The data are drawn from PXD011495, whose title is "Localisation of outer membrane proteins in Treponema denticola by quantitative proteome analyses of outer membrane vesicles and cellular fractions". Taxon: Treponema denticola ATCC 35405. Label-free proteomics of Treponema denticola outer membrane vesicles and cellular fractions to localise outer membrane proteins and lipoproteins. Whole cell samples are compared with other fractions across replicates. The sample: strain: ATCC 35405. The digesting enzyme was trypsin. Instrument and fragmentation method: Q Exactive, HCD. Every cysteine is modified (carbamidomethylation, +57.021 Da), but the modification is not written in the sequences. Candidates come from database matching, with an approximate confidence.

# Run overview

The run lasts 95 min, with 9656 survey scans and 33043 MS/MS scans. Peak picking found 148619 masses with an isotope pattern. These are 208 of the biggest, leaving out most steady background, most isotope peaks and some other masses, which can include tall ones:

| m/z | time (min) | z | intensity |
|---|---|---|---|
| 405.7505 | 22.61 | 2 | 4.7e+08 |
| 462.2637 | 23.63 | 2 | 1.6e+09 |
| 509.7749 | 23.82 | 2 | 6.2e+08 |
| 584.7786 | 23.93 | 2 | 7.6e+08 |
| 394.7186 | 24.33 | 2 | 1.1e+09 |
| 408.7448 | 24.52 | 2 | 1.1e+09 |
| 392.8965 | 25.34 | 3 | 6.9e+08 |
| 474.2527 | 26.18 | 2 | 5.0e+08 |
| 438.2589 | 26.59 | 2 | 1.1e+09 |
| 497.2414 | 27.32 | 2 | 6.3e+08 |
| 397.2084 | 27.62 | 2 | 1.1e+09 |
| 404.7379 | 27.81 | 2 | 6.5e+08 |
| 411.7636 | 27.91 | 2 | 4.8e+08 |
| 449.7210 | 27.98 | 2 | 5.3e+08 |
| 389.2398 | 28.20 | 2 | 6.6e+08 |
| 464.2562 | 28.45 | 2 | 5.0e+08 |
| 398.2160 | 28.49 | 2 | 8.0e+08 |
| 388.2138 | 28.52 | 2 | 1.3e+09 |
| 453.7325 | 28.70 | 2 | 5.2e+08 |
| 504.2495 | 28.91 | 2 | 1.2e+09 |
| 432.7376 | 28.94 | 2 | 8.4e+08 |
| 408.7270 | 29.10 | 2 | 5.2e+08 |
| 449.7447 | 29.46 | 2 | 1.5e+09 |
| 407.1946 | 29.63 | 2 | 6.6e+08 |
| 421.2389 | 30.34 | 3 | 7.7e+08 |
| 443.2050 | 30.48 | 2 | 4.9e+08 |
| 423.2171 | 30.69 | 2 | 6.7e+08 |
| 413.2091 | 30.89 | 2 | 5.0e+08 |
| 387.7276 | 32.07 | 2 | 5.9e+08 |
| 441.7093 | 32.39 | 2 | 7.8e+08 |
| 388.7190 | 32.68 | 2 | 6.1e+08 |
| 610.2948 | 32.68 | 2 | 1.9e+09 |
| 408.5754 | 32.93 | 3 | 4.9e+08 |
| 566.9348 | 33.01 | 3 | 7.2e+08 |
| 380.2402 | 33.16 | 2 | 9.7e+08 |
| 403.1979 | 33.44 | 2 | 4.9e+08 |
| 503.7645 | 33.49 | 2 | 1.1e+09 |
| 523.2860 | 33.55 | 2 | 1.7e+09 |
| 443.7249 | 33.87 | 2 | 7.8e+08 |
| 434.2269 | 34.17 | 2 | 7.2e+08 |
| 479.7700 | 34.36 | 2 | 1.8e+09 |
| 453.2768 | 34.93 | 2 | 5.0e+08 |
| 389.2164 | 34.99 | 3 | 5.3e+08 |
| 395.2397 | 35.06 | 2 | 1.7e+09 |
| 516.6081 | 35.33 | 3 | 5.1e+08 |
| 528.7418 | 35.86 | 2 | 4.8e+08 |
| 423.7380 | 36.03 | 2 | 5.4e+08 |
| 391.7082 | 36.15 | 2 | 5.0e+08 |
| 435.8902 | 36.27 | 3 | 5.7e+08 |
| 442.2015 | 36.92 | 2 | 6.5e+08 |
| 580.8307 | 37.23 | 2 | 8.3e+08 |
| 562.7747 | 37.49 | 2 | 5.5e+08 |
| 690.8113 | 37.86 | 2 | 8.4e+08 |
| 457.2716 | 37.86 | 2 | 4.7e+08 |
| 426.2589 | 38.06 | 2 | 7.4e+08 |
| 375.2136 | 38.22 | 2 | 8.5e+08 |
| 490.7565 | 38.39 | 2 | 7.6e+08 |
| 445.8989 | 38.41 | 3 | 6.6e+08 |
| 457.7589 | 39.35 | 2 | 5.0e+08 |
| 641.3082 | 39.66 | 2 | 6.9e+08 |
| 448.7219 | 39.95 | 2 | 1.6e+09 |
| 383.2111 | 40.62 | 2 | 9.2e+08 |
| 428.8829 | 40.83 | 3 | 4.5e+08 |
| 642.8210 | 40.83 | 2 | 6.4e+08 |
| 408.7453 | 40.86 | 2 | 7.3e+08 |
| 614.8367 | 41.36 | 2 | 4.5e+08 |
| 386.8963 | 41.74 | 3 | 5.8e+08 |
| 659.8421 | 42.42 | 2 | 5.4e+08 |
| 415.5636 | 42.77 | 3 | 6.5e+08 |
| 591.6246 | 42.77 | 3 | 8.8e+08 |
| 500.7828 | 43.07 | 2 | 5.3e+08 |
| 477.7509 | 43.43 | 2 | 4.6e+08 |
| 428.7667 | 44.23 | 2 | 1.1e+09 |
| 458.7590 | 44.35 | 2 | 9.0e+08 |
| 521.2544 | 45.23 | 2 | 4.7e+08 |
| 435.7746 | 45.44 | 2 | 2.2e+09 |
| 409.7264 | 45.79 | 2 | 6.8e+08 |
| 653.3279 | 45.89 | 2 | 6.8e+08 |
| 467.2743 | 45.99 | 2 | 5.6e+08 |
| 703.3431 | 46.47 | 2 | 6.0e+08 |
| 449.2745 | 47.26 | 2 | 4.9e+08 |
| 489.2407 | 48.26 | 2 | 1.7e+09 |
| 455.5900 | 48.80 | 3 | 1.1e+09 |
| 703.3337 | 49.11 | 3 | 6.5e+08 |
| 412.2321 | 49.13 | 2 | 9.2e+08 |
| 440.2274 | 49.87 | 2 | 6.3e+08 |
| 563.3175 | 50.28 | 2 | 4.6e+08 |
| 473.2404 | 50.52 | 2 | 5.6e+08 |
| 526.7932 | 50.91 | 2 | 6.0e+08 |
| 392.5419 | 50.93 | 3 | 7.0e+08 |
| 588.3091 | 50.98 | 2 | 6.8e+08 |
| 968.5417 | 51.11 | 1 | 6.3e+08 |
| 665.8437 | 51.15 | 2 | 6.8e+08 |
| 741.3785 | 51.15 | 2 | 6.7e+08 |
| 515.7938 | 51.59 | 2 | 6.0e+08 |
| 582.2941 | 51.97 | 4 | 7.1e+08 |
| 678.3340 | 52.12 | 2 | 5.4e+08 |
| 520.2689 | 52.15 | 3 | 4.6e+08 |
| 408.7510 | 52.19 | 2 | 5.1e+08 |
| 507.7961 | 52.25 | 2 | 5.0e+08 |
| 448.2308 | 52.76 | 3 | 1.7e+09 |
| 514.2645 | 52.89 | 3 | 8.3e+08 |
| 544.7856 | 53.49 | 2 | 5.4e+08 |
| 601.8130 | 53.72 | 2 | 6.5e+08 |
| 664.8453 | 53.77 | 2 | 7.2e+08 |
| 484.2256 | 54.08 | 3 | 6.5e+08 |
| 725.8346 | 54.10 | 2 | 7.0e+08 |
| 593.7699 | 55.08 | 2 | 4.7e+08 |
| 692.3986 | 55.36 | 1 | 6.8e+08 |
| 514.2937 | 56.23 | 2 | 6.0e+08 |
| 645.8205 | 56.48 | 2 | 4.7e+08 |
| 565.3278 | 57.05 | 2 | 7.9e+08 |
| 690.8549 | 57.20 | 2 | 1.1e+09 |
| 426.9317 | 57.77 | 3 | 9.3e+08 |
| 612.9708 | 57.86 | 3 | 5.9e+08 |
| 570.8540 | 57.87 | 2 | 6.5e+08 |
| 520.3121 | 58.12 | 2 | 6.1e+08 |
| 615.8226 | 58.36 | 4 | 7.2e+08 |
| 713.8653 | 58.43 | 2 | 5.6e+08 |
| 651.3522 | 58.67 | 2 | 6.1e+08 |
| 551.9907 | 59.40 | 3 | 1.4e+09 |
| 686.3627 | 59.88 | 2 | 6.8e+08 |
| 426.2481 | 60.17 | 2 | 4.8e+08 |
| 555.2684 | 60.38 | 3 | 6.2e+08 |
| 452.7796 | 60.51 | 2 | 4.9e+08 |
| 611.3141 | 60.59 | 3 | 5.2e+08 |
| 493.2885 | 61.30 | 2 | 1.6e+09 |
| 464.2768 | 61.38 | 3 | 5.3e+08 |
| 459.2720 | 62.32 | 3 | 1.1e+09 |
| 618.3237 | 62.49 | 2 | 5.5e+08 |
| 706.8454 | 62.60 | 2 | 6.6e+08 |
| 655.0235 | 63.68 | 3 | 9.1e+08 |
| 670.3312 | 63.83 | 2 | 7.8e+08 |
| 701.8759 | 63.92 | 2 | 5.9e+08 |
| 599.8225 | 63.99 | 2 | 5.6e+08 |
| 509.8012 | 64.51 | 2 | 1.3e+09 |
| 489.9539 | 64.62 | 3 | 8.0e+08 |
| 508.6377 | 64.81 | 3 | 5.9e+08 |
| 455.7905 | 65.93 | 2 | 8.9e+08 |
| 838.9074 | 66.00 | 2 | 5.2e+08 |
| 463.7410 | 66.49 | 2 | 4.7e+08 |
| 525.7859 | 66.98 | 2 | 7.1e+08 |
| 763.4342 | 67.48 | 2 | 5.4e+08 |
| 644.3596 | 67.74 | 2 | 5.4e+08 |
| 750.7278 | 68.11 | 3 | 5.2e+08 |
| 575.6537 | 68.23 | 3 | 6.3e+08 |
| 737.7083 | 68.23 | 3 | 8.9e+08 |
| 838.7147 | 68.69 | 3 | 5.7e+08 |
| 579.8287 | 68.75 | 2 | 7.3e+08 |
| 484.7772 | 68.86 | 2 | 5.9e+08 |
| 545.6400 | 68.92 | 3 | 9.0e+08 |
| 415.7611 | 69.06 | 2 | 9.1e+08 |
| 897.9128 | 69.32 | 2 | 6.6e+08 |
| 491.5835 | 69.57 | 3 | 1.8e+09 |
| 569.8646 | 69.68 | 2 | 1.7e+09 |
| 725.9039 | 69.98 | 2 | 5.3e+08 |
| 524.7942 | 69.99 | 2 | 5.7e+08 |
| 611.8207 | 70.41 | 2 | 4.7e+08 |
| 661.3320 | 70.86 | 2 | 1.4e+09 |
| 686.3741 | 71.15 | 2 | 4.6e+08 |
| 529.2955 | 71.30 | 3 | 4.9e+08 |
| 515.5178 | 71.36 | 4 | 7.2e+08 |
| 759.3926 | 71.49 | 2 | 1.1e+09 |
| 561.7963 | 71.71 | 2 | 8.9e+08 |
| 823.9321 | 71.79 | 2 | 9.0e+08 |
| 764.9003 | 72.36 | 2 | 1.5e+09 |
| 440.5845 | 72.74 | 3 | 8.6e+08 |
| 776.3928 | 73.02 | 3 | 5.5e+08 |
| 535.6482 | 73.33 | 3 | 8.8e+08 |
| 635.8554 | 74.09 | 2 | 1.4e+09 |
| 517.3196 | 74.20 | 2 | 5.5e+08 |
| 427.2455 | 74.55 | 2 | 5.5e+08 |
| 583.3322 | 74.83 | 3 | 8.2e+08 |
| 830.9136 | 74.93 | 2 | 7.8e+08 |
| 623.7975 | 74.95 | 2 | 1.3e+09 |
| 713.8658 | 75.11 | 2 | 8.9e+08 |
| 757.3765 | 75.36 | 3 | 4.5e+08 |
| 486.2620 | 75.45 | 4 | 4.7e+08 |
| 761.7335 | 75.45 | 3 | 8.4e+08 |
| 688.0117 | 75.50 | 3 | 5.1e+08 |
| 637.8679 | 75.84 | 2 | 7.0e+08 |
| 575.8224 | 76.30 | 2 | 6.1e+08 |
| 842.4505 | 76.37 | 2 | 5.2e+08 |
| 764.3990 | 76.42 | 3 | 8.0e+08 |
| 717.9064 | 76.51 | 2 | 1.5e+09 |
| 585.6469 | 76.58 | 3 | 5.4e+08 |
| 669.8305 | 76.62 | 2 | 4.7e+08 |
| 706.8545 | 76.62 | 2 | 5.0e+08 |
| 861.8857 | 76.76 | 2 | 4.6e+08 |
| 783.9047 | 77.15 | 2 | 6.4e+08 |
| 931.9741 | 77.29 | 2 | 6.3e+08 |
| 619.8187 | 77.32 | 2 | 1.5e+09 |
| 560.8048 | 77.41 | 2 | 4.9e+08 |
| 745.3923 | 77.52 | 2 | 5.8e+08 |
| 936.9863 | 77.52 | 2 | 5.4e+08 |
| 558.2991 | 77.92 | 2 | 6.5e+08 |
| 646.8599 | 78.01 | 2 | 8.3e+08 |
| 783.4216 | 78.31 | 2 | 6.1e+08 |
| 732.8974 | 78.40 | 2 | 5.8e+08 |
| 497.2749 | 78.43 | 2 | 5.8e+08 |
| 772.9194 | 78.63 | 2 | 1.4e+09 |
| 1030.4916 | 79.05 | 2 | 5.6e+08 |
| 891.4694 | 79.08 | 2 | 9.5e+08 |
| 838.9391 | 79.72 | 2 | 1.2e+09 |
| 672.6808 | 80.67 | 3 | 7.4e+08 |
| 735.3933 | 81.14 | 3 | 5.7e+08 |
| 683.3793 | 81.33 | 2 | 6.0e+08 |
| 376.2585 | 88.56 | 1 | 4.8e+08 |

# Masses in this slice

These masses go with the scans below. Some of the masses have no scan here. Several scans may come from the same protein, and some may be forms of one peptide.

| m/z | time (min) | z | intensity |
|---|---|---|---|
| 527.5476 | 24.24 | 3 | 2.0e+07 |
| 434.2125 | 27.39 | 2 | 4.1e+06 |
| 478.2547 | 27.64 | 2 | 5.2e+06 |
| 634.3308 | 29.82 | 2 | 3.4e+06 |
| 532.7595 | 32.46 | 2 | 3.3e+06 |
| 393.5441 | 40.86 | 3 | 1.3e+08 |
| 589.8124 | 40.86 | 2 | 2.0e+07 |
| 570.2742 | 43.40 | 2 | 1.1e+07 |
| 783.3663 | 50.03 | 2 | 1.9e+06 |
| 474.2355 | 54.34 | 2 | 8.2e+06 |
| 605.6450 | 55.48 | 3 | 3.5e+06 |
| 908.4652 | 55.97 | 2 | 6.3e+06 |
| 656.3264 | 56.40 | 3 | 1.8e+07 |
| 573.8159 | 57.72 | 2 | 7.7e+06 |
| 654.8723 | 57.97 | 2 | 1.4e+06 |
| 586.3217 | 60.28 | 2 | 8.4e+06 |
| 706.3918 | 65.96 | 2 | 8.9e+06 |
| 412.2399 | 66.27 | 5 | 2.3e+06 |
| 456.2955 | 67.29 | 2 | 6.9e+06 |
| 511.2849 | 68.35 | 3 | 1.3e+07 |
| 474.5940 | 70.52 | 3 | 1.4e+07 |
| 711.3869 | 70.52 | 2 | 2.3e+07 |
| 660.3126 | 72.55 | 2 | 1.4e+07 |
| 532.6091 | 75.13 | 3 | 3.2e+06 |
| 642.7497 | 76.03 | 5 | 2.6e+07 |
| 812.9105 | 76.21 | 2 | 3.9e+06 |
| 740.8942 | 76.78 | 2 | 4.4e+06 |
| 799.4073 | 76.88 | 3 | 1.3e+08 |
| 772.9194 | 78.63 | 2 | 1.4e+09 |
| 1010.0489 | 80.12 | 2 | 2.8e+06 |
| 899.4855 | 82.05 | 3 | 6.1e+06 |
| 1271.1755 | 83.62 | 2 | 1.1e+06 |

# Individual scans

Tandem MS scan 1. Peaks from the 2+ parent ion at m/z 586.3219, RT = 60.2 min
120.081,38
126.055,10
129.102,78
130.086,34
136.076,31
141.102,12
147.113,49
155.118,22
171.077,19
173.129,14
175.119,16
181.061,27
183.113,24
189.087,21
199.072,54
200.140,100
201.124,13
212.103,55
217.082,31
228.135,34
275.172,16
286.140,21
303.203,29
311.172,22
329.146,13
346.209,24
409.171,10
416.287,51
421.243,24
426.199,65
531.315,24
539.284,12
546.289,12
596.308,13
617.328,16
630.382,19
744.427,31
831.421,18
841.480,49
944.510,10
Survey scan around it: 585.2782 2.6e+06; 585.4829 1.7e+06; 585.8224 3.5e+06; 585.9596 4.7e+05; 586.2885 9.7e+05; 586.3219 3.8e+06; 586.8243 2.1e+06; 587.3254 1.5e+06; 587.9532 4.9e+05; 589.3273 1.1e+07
Annotated peaks: [(147.11, "y1"), (275.17, "y3"), (346.21, "y4"), (546.29, "y6"), (617.33, "y7"), (831.42, "y9"), (944.51, "y10"), (228.14, "b2"), (129.10, "y1-H2O"), (130.09, "y1-NH3"), (201.12, "y2-NH3"), (200.14, "a2"), (286.14, "internal-DVA"), (329.15, "internal-AEAG")]
First choice: NLIDVAAEAGAK, very high, 98%

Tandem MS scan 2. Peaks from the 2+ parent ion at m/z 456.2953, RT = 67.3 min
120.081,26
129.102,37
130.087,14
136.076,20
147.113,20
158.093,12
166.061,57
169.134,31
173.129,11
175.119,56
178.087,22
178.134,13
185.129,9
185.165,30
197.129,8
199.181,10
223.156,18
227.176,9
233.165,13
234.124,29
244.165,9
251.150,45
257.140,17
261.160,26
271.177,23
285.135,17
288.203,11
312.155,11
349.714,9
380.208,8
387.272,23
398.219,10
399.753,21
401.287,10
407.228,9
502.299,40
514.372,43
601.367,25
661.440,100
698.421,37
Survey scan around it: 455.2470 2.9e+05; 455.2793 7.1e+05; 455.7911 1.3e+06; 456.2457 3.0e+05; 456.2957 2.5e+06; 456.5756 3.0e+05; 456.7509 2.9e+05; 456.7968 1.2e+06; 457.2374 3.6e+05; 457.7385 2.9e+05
Annotated peaks: [(175.12, "y1"), (288.20, "y2"), (401.29, "y3"), (514.37, "y4"), (661.44, "y5"), (399.75, "y6++"), (251.15, "b2"), (398.22, "b3"), (158.09, "y1-NH3"), (271.18, "y2-NH3"), (380.21, "b3-H2O"), (223.16, "a2"), (199.18, "internal-LI-CO"), (227.18, "internal-LI"), (233.17, "internal-FL-CO"), (257.14, "internal-HF-CO"), (261.16, "internal-FL"), (285.14, "internal-HF"), (120.08, "imm. F")]
First choice: IHFLILR, high, 95%

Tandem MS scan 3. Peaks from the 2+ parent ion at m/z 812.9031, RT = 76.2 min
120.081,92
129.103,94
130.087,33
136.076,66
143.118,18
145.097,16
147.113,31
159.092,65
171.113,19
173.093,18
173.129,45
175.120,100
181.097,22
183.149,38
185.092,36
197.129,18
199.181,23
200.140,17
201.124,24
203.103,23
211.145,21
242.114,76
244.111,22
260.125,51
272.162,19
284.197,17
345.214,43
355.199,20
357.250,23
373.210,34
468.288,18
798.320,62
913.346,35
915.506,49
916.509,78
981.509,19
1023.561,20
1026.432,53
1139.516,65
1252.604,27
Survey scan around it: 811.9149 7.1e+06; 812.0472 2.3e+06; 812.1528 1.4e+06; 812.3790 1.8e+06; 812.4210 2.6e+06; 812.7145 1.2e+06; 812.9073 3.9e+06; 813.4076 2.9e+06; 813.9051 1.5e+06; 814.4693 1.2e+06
Annotated peaks: [(175.12, "y1"), (798.32, "y6"), (913.35, "y7"), (1026.43, "y8"), (1139.52, "y9"), (1252.60, "y10"), (203.10, "b2"), (260.13, "b3"), (373.21, "b4"), (185.09, "b2-H2O"), (242.11, "b3-H2O"), (355.20, "b4-H2O"), (468.29, "b5-H2O"), (345.21, "a4"), (143.12, "internal-GL-CO"), (171.11, "internal-GL"), (272.16, "internal-TGL"), (284.20, "internal-GLI"), (120.08, "imm. F")]
First choice: TTGLIILDCSNFDR, very high, 99%

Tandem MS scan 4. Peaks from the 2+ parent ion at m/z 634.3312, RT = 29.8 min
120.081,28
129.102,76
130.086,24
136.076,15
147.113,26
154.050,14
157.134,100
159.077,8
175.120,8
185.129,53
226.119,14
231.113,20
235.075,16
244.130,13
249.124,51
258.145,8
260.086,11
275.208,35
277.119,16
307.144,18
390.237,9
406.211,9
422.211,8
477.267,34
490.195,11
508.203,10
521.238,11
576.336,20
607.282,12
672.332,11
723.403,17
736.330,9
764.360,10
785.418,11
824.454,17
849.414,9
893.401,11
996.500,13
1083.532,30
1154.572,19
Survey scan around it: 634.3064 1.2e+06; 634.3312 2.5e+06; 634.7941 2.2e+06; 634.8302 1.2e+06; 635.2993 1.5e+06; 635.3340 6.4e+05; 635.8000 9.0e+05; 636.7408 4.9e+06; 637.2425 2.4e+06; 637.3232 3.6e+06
Annotated peaks: [(147.11, "y1"), (275.21, "y2"), (390.24, "y3"), (477.27, "y4"), (576.34, "y5"), (723.40, "y6"), (824.45, "y7"), (996.50, "y9"), (1083.53, "y10"), (1154.57, "y11"), (185.13, "b2"), (129.10, "y1-H2O"), (130.09, "y1-NH3"), (157.13, "a2"), (159.08, "internal-AS"), (231.11, "internal-TF-H2O"), (244.13, "internal-DK"), (249.12, "internal-TF"), (260.09, "internal-SGD"), (120.08, "imm. F")]
First choice: IASGDTFVSDKK, very high, 99%

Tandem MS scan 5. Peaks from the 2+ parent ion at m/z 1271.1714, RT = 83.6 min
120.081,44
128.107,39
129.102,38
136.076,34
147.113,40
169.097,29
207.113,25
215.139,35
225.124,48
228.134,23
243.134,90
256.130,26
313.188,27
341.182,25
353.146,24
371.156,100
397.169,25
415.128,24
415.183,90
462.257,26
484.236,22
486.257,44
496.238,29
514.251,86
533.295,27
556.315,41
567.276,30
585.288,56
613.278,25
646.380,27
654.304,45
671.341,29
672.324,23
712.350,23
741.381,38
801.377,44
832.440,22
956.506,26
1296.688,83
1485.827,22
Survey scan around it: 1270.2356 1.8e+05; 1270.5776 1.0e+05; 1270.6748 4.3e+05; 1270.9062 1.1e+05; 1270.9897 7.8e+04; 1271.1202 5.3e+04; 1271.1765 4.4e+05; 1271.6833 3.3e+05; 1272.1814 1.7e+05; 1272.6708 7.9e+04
Annotated peaks: [(147.11, "y1"), (462.26, "y4"), (533.30, "y5"), (646.38, "y6"), (832.44, "y8"), (1485.83, "y14"), (484.24, "b5"), (712.35, "b7"), (129.10, "y1-H2O")]
First choice: IDPASDIETINIELALADLASLDK isolated at M+1, high, 90%

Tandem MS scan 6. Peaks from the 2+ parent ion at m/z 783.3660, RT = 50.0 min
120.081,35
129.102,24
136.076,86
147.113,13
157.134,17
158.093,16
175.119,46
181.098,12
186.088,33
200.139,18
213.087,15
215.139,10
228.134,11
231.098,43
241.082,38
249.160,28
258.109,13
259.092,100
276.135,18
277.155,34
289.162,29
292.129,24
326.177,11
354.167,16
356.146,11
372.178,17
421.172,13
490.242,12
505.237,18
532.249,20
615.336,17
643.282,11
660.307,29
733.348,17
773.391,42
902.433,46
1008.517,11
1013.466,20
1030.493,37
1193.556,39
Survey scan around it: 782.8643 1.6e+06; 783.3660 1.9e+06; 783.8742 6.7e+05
Annotated peaks: [(175.12, "y1"), (289.16, "y2"), (532.25, "y4"), (660.31, "y5"), (773.39, "y6"), (902.43, "y7"), (1030.49, "y8"), (1193.56, "y9"), (259.09, "b2"), (372.18, "b3"), (158.09, "y1-NH3"), (643.28, "y5-NH3"), (1013.47, "y8-NH3"), (241.08, "b2-H2O"), (354.17, "b3-H2O"), (231.10, "a2"), (249.16, "internal-IY-CO"), (258.11, "internal-QE"), (277.16, "internal-IY"), (292.13, "internal-YQ"), (421.17, "internal-YQE"), (136.08, "imm. Y")]
First choice: EEIYQEIQNENR isolated at M+1, very high, 99%

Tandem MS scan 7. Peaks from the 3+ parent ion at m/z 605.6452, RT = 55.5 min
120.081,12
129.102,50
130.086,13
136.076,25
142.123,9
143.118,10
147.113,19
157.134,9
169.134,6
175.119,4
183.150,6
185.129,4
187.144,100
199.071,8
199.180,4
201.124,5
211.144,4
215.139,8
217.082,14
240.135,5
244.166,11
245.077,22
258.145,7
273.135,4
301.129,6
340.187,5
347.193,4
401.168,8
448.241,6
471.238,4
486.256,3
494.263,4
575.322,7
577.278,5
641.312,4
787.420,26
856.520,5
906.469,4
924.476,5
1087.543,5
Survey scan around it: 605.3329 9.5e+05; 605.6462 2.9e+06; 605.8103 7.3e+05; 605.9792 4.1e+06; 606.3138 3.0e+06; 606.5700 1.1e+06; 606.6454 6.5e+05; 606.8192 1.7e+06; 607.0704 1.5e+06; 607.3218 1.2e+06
Annotated peaks: [(147.11, "y1"), (347.19, "y3"), (448.24, "y4"), (577.28, "y5"), (787.42, "y7"), (924.48, "y8"), (1087.54, "y9"), (215.14, "b2"), (129.10, "y1-H2O"), (130.09, "y1-NH3"), (258.15, "y2-H2O"), (906.47, "y8-H2O"), (187.14, "a2"), (183.15, "internal-PI-CO"), (211.14, "internal-PI"), (217.08, "internal-DE-CO"), (245.08, "internal-DE"), (273.14, "internal-YH-CO"), (301.13, "internal-YH"), (340.19, "internal-PIE"), (401.17, "internal-DEVG"), (471.24, "internal-GIYH"), (641.31, "internal-PIETAE"), (136.08, "imm. Y")]
First choice: TIDEVGIYHPIETAEK, very high, 99%

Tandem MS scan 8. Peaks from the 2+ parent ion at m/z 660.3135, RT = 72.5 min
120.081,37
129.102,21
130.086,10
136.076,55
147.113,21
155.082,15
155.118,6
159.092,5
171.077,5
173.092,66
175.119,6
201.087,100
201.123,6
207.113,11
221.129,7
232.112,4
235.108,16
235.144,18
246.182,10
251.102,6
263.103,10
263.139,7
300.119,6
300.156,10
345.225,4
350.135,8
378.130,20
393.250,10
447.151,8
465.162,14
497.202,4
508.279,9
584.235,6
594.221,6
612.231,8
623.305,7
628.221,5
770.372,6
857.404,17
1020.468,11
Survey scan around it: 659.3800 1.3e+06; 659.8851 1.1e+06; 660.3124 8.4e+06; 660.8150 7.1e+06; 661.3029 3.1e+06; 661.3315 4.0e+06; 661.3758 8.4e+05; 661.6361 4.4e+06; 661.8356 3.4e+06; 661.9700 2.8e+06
Annotated peaks: [(147.11, "y1"), (246.18, "y2"), (393.25, "y3"), (508.28, "y4"), (623.31, "y5"), (770.37, "y6"), (857.40, "y7"), (1020.47, "y8"), (201.09, "b2"), (300.16, "b3"), (129.10, "y1-H2O"), (130.09, "y1-NH3"), (173.09, "a2"), (207.11, "internal-SF-CO"), (235.11, "internal-SF"), (235.14, "internal-VY-CO"), (251.10, "internal-YS"), (263.10, "internal-FD"), (263.14, "internal-VY"), (350.14, "internal-SFD"), (378.13, "internal-FDD"), (465.16, "internal-SFDD"), (120.08, "imm. F"), (136.08, "imm. Y")]
First choice: AEVYSFDDFVK, very high, 99%

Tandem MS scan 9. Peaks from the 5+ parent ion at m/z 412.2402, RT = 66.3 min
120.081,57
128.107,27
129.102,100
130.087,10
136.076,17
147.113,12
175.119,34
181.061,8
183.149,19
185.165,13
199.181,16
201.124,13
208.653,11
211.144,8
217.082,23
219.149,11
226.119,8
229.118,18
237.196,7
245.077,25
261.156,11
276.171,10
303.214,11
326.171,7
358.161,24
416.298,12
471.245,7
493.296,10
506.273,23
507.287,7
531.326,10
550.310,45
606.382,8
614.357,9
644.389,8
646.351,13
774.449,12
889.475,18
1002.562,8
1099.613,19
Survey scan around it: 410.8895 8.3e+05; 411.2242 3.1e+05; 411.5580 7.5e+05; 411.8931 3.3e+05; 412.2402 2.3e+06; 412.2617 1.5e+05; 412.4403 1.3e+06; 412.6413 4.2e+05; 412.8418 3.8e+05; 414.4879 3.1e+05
Annotated peaks: [(175.12, "y1"), (303.21, "y2"), (416.30, "y3"), (208.65, "y3++"), (531.33, "y4"), (646.35, "y5"), (774.45, "y6"), (889.48, "y7"), (1002.56, "y8"), (1099.61, "y9"), (550.31, "y9++"), (614.36, "y10++"), (229.12, "b2"), (358.16, "b3"), (471.25, "b4"), (201.12, "a2"), (183.15, "internal-PL-CO"), (211.14, "internal-PL"), (217.08, "internal-DE-CO"), (245.08, "internal-DE"), (276.17, "internal-FK"), (326.17, "internal-PLD"), (120.08, "imm. F")]
First choice: IDELLVFKPLDKDDIKR, very high, 99%

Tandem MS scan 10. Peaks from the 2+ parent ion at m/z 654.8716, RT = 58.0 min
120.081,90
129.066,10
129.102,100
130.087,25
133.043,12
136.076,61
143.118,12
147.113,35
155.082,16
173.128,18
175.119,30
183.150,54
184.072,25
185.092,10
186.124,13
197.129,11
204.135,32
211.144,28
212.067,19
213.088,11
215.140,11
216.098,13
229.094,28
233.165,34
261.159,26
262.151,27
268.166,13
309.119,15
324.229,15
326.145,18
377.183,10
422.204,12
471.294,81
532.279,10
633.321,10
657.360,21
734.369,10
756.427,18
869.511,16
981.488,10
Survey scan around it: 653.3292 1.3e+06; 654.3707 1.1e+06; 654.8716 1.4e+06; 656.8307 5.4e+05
Annotated peaks: [(147.11, "y1"), (204.14, "y2"), (471.29, "y5"), (657.36, "y7"), (756.43, "y8"), (869.51, "y9"), (229.09, "b2"), (326.15, "b3"), (129.10, "y1-H2O"), (130.09, "y1-NH3"), (186.12, "y2-H2O"), (212.07, "b2-NH3"), (309.12, "b3-NH3"), (422.20, "b4-NH3"), (268.17, "internal-PGI"), (324.23, "internal-PIL")]
First choice: NNPILVGEPGIGK isolated at M+1, very high, 99%

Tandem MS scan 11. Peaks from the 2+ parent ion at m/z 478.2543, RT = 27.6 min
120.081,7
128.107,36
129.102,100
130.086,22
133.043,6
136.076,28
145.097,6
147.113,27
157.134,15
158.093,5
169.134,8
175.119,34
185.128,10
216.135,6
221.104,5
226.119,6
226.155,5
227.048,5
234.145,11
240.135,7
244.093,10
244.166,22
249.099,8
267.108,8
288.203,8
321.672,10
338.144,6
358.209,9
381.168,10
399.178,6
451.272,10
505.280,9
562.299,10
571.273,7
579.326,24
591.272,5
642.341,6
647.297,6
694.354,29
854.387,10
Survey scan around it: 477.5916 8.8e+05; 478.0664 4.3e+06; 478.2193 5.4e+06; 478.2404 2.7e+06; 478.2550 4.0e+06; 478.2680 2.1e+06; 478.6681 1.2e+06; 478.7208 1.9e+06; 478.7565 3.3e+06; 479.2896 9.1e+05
Annotated peaks: [(147.11, "y1"), (244.17, "y2"), (358.21, "y3"), (505.28, "y4"), (642.34, "y5"), (321.67, "y5++"), (185.13, "b2"), (226.12, "b4++"), (129.10, "y1-H2O"), (130.09, "y1-NH3"), (226.16, "y2-H2O"), (157.13, "a2"), (338.14, "internal-AEH"), (399.18, "internal-HFN"), (120.08, "imm. F")]
First choice: LAEHFNPK, very high, 99%

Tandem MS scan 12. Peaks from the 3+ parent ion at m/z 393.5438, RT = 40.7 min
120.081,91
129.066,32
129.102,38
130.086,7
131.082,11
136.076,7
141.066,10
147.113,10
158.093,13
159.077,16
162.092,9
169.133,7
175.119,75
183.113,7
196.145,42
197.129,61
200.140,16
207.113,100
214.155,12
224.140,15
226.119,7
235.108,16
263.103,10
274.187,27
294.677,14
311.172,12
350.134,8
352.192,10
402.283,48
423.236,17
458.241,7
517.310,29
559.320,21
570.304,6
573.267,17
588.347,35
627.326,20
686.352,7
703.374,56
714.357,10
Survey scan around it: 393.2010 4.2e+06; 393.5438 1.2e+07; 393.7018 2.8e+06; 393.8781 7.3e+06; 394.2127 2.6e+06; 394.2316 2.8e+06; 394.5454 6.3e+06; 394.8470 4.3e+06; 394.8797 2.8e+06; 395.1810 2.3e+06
Annotated peaks: [(175.12, "y1"), (274.19, "y2"), (402.28, "y3"), (517.31, "y4"), (588.35, "y5"), (294.68, "y5++"), (703.37, "y6"), (352.19, "y6++"), (158.09, "y1-NH3"), (686.35, "y6-NH3"), (224.14, "b2-H2O"), (311.17, "b3-H2O"), (458.24, "b4-H2O"), (573.27, "b5-H2O"), (214.16, "a2"), (207.11, "internal-SF-CO"), (235.11, "internal-SF"), (263.10, "internal-FD"), (350.13, "internal-SFD"), (120.08, "imm. F")]
First choice: QISFDADKVR, very high, 99%
Looks chimeric with: ASGFFTR (2+), giving b2 159.08, y3 423.24, y4 570.30, y5 627.33, y6 714.36

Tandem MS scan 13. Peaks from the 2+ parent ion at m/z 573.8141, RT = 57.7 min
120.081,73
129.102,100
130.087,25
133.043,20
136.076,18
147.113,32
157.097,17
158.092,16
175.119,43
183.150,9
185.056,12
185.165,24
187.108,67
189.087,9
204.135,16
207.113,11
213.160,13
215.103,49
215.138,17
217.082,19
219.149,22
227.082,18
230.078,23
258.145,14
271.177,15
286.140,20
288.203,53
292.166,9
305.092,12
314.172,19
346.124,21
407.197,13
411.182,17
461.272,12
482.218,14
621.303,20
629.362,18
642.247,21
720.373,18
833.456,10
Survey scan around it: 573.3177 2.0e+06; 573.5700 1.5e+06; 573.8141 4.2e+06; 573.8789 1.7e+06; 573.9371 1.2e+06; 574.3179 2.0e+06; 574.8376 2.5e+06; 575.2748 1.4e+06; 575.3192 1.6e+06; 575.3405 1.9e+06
Annotated peaks: [(147.11, "y1"), (204.14, "y2"), (461.27, "y5"), (621.30, "y6"), (720.37, "y7"), (833.46, "y8"), (215.10, "b2"), (314.17, "b3"), (129.10, "y1-H2O"), (130.09, "y1-NH3"), (187.11, "a2"), (258.15, "internal-SGI"), (305.09, "internal-CSG"), (133.04, "imm. C(cam)")]
First choice: DVVLVCSGIGK, very high, 99%

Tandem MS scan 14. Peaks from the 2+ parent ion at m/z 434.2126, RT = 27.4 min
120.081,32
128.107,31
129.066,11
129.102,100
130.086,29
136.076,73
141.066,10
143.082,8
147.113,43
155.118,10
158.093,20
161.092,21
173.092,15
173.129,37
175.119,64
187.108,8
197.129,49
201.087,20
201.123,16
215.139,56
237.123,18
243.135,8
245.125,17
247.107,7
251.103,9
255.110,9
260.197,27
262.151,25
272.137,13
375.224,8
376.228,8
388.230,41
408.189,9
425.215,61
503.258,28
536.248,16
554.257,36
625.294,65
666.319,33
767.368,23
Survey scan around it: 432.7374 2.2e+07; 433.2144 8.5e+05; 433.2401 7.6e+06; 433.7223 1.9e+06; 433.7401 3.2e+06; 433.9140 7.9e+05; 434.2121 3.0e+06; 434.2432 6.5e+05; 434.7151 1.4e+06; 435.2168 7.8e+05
Annotated peaks: [(175.12, "y1"), (262.15, "y2"), (425.22, "y3"), (554.26, "y4"), (625.29, "y5"), (243.14, "b2"), (158.09, "y1-NH3"), (245.13, "y2-NH3"), (408.19, "y3-NH3"), (536.25, "y4-H2O"), (215.14, "a2"), (173.09, "internal-AE-CO"), (201.09, "internal-AE"), (251.10, "internal-YS"), (136.08, "imm. Y")]
First choice: ELAEYSR, very high, 99%
Looks chimeric with: VTYDVNR (2+), giving b2 201.12, y3 388.23, y4 503.26, y5 666.32, y6 767.37

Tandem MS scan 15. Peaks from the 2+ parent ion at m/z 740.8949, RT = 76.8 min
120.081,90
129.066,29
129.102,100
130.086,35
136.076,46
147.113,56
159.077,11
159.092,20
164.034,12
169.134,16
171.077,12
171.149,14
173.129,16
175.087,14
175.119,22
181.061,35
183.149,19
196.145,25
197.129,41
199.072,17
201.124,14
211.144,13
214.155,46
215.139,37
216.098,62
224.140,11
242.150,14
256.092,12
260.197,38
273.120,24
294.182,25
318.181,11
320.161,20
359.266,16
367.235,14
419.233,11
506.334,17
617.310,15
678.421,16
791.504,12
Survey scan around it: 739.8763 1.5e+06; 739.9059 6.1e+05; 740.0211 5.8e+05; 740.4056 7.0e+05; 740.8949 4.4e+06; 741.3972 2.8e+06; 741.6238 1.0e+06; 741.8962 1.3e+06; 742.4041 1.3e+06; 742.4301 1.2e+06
Annotated peaks: none
First choice: no reliable match

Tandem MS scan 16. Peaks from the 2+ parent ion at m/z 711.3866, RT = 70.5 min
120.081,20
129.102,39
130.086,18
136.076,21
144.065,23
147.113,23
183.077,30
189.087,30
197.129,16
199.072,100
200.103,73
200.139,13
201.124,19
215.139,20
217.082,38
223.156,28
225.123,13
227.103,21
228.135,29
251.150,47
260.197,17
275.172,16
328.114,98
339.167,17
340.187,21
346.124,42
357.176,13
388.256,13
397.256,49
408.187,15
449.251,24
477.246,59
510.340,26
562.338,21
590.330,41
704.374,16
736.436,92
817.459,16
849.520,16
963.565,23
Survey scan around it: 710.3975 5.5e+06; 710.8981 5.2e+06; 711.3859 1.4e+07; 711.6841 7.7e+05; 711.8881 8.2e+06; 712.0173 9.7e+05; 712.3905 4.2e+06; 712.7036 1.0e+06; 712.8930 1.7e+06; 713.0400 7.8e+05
Annotated peaks: [(147.11, "y1"), (260.20, "y2"), (397.26, "y3"), (510.34, "y4"), (736.44, "y6"), (849.52, "y7"), (963.57, "y8"), (217.08, "b2"), (346.12, "b3"), (129.10, "y1-H2O"), (130.09, "y1-NH3"), (199.07, "b2-H2O"), (328.11, "b3-H2O"), (189.09, "a2"), (200.14, "internal-LN-CO"), (223.16, "internal-LH-CO"), (227.10, "internal-PE"), (228.14, "internal-LN"), (251.15, "internal-LH"), (339.17, "internal-ELN-H2O"), (340.19, "internal-LPE"), (357.18, "internal-ELN"), (477.25, "internal-PELH"), (590.33, "internal-PELHI")]
First choice: DTELNLPELHIK, very high, 99%

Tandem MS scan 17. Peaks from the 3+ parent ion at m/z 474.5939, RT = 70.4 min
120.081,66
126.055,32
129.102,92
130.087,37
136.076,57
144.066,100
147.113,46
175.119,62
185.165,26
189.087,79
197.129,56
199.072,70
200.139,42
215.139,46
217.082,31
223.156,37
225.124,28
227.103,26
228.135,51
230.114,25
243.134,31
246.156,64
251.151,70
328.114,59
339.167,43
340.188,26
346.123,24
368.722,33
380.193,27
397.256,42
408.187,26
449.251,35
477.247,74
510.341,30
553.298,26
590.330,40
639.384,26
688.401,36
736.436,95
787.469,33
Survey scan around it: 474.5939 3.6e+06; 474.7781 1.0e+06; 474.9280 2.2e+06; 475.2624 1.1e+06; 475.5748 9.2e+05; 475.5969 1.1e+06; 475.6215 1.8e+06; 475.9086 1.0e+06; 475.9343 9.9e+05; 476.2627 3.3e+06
The same neutral mass as scan 16, in a different charge state and at about the same time. Recurring here: scan 16's b2, b3, y1, y3, y4 and y6.
Annotated peaks: [(147.11, "y1"), (397.26, "y3"), (510.34, "y4"), (639.38, "y5"), (736.44, "y6"), (368.72, "y6++"), (217.08, "b2"), (346.12, "b3"), (129.10, "y1-H2O"), (130.09, "y1-NH3"), (199.07, "b2-H2O"), (328.11, "b3-H2O"), (189.09, "a2"), (340.19, "internal-LPE"), (380.19, "internal-ELH"), (477.25, "internal-PELH"), (590.33, "internal-PELHI")]
First choice: DTELNLPELHIK, very high, 99%

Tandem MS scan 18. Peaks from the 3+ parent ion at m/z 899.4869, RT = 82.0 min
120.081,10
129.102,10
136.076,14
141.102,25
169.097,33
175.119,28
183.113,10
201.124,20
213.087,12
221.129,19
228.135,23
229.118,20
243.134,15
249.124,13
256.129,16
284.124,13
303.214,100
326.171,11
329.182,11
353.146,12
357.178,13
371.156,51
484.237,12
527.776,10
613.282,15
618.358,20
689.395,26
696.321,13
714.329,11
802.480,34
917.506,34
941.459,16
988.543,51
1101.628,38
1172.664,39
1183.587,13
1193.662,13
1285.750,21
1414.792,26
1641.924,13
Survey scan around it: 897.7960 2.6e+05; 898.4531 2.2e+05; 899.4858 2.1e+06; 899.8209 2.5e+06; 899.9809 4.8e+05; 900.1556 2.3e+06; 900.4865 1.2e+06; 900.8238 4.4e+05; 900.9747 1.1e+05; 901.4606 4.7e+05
Annotated peaks: [(175.12, "y1"), (303.21, "y2"), (618.36, "y5"), (689.40, "y6"), (802.48, "y7"), (917.51, "y8"), (988.54, "y9"), (1101.63, "y10"), (1172.66, "y11"), (1285.75, "y12"), (1414.79, "y13"), (1641.92, "y15"), (229.12, "b2"), (326.17, "b3"), (484.24, "b5"), (201.12, "a2"), (141.10, "internal-PA-CO"), (169.10, "internal-PA"), (213.09, "internal-DP"), (228.14, "internal-IN"), (243.13, "internal-IE"), (256.13, "internal-PAS"), (284.12, "internal-DPA"), (329.18, "internal-TIN"), (357.18, "internal-NIE"), (371.16, "internal-DPAS"), (613.28, "internal-PASDIE")]
First choice: IDPASDIETINIELALADLASLDKR, very high, 99%

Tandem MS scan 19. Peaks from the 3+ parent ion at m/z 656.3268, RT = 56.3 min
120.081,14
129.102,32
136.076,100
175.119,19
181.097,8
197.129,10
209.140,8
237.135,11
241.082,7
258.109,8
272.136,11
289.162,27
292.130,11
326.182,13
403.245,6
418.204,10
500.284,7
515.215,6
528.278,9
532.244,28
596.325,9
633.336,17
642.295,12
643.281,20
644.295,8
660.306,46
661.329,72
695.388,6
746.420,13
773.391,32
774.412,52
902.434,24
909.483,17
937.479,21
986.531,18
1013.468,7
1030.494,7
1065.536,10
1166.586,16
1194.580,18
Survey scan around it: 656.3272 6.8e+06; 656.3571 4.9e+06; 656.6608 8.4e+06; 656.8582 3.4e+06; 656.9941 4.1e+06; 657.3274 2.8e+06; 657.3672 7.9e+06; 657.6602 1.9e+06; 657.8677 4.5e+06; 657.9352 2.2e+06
Annotated peaks: [(175.12, "y1"), (289.16, "y2"), (418.20, "y3"), (532.24, "y4"), (660.31, "y5"), (773.39, "y6"), (902.43, "y7"), (1030.49, "y8"), (403.25, "b3"), (661.33, "b5"), (774.41, "b6"), (937.48, "b7"), (1065.54, "b8"), (1194.58, "b9"), (272.14, "y2-NH3"), (642.30, "y5-H2O"), (643.28, "y5-NH3"), (1013.47, "y8-NH3"), (633.34, "a5"), (746.42, "a6"), (909.48, "a7"), (1166.59, "a9"), (258.11, "internal-QE"), (292.13, "internal-YQ"), (528.28, "internal-REEI"), (120.08, "imm. F"), (136.08, "imm. Y")]
First choice: VFREEIYQEIQNENR, very high, 99%

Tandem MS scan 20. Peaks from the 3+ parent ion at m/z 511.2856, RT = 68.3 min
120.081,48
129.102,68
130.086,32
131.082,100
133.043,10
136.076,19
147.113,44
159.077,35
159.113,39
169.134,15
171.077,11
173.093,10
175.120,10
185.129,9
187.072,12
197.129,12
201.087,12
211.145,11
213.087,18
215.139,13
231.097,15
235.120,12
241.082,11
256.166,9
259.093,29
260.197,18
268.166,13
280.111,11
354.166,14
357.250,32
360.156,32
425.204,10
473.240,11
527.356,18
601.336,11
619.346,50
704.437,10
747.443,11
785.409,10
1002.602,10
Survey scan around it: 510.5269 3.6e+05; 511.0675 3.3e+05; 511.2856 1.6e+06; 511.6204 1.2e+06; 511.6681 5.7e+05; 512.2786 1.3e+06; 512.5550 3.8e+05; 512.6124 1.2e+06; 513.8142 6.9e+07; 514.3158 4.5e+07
Annotated peaks: [(147.11, "y1"), (260.20, "y2"), (619.35, "y5"), (747.44, "y6"), (1002.60, "y9"), (159.08, "b2"), (785.41, "b8"), (129.10, "y1-H2O"), (130.09, "y1-NH3"), (601.34, "y5-H2O"), (131.08, "a2"), (173.09, "internal-AE-CO"), (185.13, "internal-LA"), (201.09, "internal-AE"), (213.09, "internal-PD"), (231.10, "internal-EE-CO"), (241.08, "internal-EE-H2O"), (256.17, "internal-LAA"), (259.09, "internal-EE"), (360.16, "internal-PDF"), (473.24, "internal-PDFI"), (120.08, "imm. F")]
First choice: SAEELAALKPDFIK, high, 90%

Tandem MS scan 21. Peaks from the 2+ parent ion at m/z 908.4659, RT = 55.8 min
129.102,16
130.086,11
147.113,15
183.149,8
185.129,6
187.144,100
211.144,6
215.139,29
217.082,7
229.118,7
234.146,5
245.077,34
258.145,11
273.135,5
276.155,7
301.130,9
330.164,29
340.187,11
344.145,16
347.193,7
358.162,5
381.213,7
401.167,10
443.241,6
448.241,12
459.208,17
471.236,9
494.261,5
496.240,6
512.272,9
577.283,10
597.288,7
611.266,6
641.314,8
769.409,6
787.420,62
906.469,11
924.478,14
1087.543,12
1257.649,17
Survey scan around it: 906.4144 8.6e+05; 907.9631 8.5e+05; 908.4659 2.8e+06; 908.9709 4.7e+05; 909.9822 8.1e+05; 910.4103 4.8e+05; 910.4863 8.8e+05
Annotated peaks: [(147.11, "y1"), (276.16, "y2"), (347.19, "y3"), (448.24, "y4"), (577.28, "y5"), (787.42, "y7"), (924.48, "y8"), (1087.54, "y9"), (1257.65, "y11"), (215.14, "b2"), (330.16, "b3"), (459.21, "b4"), (129.10, "y1-H2O"), (130.09, "y1-NH3"), (258.15, "y2-H2O"), (769.41, "y7-H2O"), (906.47, "y8-H2O"), (597.29, "b6-H2O"), (187.14, "a2"), (183.15, "internal-PI-CO"), (211.14, "internal-PI"), (217.08, "internal-DE-CO"), (229.12, "internal-ID"), (245.08, "internal-DE"), (273.14, "internal-YH-CO"), (301.13, "internal-YH"), (340.19, "internal-PIE"), (344.15, "internal-DEV"), (358.16, "internal-IDE"), (401.17, "internal-DEVG"), (471.24, "internal-GIYH"), (512.27, "internal-PIETA"), (641.31, "internal-PIETAE")]
First choice: TIDEVGIYHPIETAEK isolated at M+1, very high, 99%

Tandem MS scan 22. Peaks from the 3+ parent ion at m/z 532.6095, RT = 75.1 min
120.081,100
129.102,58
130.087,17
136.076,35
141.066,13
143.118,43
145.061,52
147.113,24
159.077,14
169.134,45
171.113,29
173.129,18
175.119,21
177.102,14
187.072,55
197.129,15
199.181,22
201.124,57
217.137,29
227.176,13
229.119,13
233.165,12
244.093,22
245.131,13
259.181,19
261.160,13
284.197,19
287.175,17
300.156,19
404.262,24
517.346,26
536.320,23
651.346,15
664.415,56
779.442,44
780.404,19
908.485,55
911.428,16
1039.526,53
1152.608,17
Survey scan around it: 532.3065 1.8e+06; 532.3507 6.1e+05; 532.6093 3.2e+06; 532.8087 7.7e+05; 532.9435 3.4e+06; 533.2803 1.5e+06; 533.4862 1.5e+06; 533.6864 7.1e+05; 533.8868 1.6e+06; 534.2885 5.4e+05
Annotated peaks: [(147.11, "y1"), (404.26, "y3"), (517.35, "y4"), (664.42, "y5"), (779.44, "y6"), (908.49, "y7"), (1039.53, "y8"), (1152.61, "y9"), (145.06, "b2"), (129.10, "y1-H2O"), (130.09, "y1-NH3"), (143.12, "internal-GL-CO"), (159.08, "internal-GE-CO"), (171.11, "internal-GL"), (187.07, "internal-GE"), (199.18, "internal-LL-CO"), (217.14, "internal-LM-CO"), (227.18, "internal-LL"), (233.17, "internal-FL-CO"), (244.09, "internal-GEG"), (245.13, "internal-LM"), (261.16, "internal-FL"), (284.20, "internal-GLL"), (300.16, "internal-EGL"), (120.08, "imm. F")]
First choice: SGEGLLMEDFLTRK, very high, 99%

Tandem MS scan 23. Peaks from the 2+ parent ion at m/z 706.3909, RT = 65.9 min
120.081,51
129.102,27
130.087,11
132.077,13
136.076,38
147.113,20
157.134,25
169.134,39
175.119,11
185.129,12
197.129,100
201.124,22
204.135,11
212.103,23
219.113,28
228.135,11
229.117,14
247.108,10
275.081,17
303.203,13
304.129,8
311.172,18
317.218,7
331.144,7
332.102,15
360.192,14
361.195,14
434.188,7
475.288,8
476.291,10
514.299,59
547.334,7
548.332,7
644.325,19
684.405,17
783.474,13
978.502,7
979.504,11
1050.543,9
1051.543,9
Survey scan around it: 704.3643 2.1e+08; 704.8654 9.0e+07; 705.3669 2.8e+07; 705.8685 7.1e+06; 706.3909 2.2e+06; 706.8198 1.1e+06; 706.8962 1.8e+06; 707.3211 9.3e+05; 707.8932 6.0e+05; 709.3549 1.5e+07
Annotated peaks: [(147.11, "y1"), (204.14, "y2"), (303.20, "y3"), (514.30, "y5"), (684.41, "y7"), (783.47, "y8"), (185.13, "b2"), (129.10, "y1-H2O"), (130.09, "y1-NH3"), (978.50, "b10-NH3"), (157.13, "a2"), (311.17, "internal-PNV"), (331.14, "internal-CGI"), (332.10, "internal-NCG")]
First choice: AINCGIVGLPNVGK, very high, 99%

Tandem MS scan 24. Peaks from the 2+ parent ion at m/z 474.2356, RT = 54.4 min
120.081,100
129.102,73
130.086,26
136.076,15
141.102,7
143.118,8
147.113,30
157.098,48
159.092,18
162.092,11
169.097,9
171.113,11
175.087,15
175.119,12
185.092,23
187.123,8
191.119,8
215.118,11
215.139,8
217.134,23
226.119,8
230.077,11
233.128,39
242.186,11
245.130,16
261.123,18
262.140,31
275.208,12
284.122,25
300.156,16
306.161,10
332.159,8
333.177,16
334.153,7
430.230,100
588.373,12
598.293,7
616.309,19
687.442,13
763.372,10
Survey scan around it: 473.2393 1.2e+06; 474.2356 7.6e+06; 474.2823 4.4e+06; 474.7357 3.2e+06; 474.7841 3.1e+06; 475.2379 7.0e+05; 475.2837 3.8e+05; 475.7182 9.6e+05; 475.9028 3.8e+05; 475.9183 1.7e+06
Annotated peaks: [(147.11, "y1"), (262.14, "y2"), (333.18, "y3"), (430.23, "y4"), (616.31, "y5"), (763.37, "y6"), (185.09, "b2"), (332.16, "b3"), (129.10, "y1-H2O"), (130.09, "y1-NH3"), (598.29, "y5-H2O"), (157.10, "a2"), (141.10, "internal-PA-CO"), (169.10, "internal-PA"), (217.13, "internal-PF-CO"), (245.13, "internal-PF"), (284.12, "internal-PAD"), (306.16, "internal-FW-CO"), (334.15, "internal-FW"), (120.08, "imm. F"), (159.09, "imm. W")]
First choice: SPFWPADK, very high, 99%

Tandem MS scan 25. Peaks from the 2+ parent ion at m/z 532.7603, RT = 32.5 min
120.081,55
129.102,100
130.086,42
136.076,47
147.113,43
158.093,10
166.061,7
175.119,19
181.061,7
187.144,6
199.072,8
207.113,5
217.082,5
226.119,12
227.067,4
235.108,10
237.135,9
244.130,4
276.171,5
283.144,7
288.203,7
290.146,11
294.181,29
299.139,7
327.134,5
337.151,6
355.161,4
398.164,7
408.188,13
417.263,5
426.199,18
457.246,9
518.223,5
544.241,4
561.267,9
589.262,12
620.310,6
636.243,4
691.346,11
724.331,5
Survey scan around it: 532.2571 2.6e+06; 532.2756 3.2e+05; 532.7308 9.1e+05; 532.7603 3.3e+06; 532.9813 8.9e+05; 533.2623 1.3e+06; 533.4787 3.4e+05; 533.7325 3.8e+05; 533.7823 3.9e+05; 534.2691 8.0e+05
Annotated peaks: [(147.11, "y1"), (294.18, "y2"), (457.25, "y3"), (620.31, "y4"), (691.35, "y5"), (129.10, "y1-H2O"), (130.09, "y1-NH3"), (276.17, "y2-H2O"), (227.07, "b2-H2O"), (355.16, "b3-H2O"), (426.20, "b4-H2O"), (589.26, "b5-H2O"), (217.08, "a2"), (207.11, "internal-AY-CO"), (235.11, "internal-AY"), (244.13, "internal-DK"), (299.14, "internal-YY-CO"), (327.13, "internal-YY"), (120.08, "imm. F"), (136.08, "imm. Y")]
First choice: EDKAYYFK isolated at M+1, high, 90%

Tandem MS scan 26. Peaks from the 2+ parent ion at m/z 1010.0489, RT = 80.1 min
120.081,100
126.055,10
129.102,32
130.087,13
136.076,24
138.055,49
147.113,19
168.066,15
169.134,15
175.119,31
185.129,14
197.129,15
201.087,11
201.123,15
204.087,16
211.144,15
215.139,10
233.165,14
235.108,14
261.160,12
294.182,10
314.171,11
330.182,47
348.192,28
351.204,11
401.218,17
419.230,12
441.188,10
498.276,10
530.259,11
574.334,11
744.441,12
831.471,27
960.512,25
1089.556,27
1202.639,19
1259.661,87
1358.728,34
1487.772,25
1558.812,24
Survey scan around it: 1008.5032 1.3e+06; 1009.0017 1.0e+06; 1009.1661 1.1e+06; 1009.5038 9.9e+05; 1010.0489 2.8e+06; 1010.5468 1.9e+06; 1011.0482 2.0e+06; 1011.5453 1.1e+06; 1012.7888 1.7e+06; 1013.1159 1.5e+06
Annotated peaks: [(175.12, "y1"), (574.33, "y5"), (744.44, "y7"), (831.47, "y8"), (960.51, "y9"), (1089.56, "y10"), (1202.64, "y11"), (1259.66, "y12"), (1358.73, "y13"), (1487.77, "y14"), (1558.81, "y15"), (201.12, "b2"), (348.19, "b3"), (330.18, "b3-H2O"), (185.13, "internal-LA"), (201.09, "internal-AE"), (233.17, "internal-FL-CO"), (235.11, "internal-SF"), (261.16, "internal-FL"), (314.17, "internal-LAE"), (419.23, "internal-SFLA"), (120.08, "imm. F")]
First choice: LSFLAEVGLEESGLSQLAR, high, 90%

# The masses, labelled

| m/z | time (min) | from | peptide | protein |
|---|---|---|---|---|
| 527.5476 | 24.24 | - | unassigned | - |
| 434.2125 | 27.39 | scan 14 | ELAEYSR | NeuB family protein (Q73P39) |
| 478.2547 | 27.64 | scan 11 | LAEHFNPK | ychF |
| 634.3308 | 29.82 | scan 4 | IASGDTFVSDKK | adenosylhomocysteine nucleosidase (Q73RI3) |
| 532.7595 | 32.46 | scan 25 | EDKAYYFK isolated at M+1 | TPR domain protein (Q73QL3) |
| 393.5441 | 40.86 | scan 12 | QISFDADKVR | rpsP |
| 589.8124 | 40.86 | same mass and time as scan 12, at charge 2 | QISFDADKVR | rpsP |
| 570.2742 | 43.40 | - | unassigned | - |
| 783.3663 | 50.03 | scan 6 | EEIYQEIQNENR isolated at M+1 | csrA |
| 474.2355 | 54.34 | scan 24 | SPFWPADK | adenosylhomocysteine nucleosidase (Q73RI3) |
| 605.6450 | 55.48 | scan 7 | TIDEVGIYHPIETAEK | rpsP |
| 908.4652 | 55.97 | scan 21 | TIDEVGIYHPIETAEK isolated at M+1 | rpsP |
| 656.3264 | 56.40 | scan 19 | VFREEIYQEIQNENR | csrA |
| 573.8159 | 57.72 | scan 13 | DVVLVCSGIGK | adenosylhomocysteine nucleosidase (Q73RI3) |
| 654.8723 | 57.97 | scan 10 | NNPILVGEPGIGK isolated at M+1 | ATPase, AAA family (Q73L29) |
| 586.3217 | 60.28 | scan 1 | NLIDVAAEAGAK | NeuB family protein (Q73P39) |
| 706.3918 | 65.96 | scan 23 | AINCGIVGLPNVGK | ychF |
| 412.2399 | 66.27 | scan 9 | IDELLVFKPLDKDDIKR | ATPase, AAA family (Q73L29) |
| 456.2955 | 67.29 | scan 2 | IHFLILR | adenosylhomocysteine nucleosidase (Q73RI3) |
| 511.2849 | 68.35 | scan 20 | SAEELAALKPDFIK | NeuB family protein (Q73P39) |
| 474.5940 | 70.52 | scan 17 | DTELNLPELHIK | csrA |
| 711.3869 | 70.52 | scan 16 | DTELNLPELHIK | csrA |
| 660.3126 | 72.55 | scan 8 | AEVYSFDDFVK | ychF |
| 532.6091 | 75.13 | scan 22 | SGEGLLMEDFLTRK | NeuB family protein (Q73P39) |
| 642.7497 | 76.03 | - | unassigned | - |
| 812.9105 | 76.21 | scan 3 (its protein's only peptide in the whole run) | TTGLIILDCSNFDR | DHH superfamily protein, subfamily 1 (Q73MM9) (rests on one peptide) |
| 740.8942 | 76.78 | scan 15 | unassigned | - |
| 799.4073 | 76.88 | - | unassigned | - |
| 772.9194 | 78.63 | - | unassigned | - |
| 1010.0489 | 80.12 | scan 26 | LSFLAEVGLEESGLSQLAR | ychF |
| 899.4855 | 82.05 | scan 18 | IDPASDIETINIELALADLASLDKR | ychF |
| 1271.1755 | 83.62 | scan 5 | IDPASDIETINIELALADLASLDK isolated at M+1 | ychF |

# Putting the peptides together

- Scans 1, 14, 20 and 22: 4 peptides of NeuB family protein (TDE_0960, Q73P39). These scans cover residues 39-50, 95-101, 116-129 and 366-379 of its 379 residues.
- Scans 2, 4, 13 and 24: 4 peptides of adenosylhomocysteine nucleosidase (TDE_0105, Q73RI3). These scans cover residues 41-51, 116-123, 155-166 and 196-202 of its 240 residues.
- Scans 5, 8, 11, 18, 23 and 26: 6 peptides of Ribosome-binding ATPase YchF (ychF, Q73QY8). These scans cover residues 2-15, 54-61, 119-143, 258-276 and 324-334 of its 368 residues.
- Scans 6, 16, 17 and 19: 3 peptides of Translational regulator CsrA (csrA, Q73K67). These scans cover residues 42-56 and 62-73 of its 75 residues.
- Scans 7, 12 and 21: 2 peptides of Small ribosomal subunit protein bS16 (rpsP, P62239). These scans cover residues 32-57 of its 81 residues.
- Scans 9 and 10: 2 peptides of ATPase, AAA family (TDE_2036, Q73L29). These scans cover residues 205-217 and 709-725 of its 832 residues.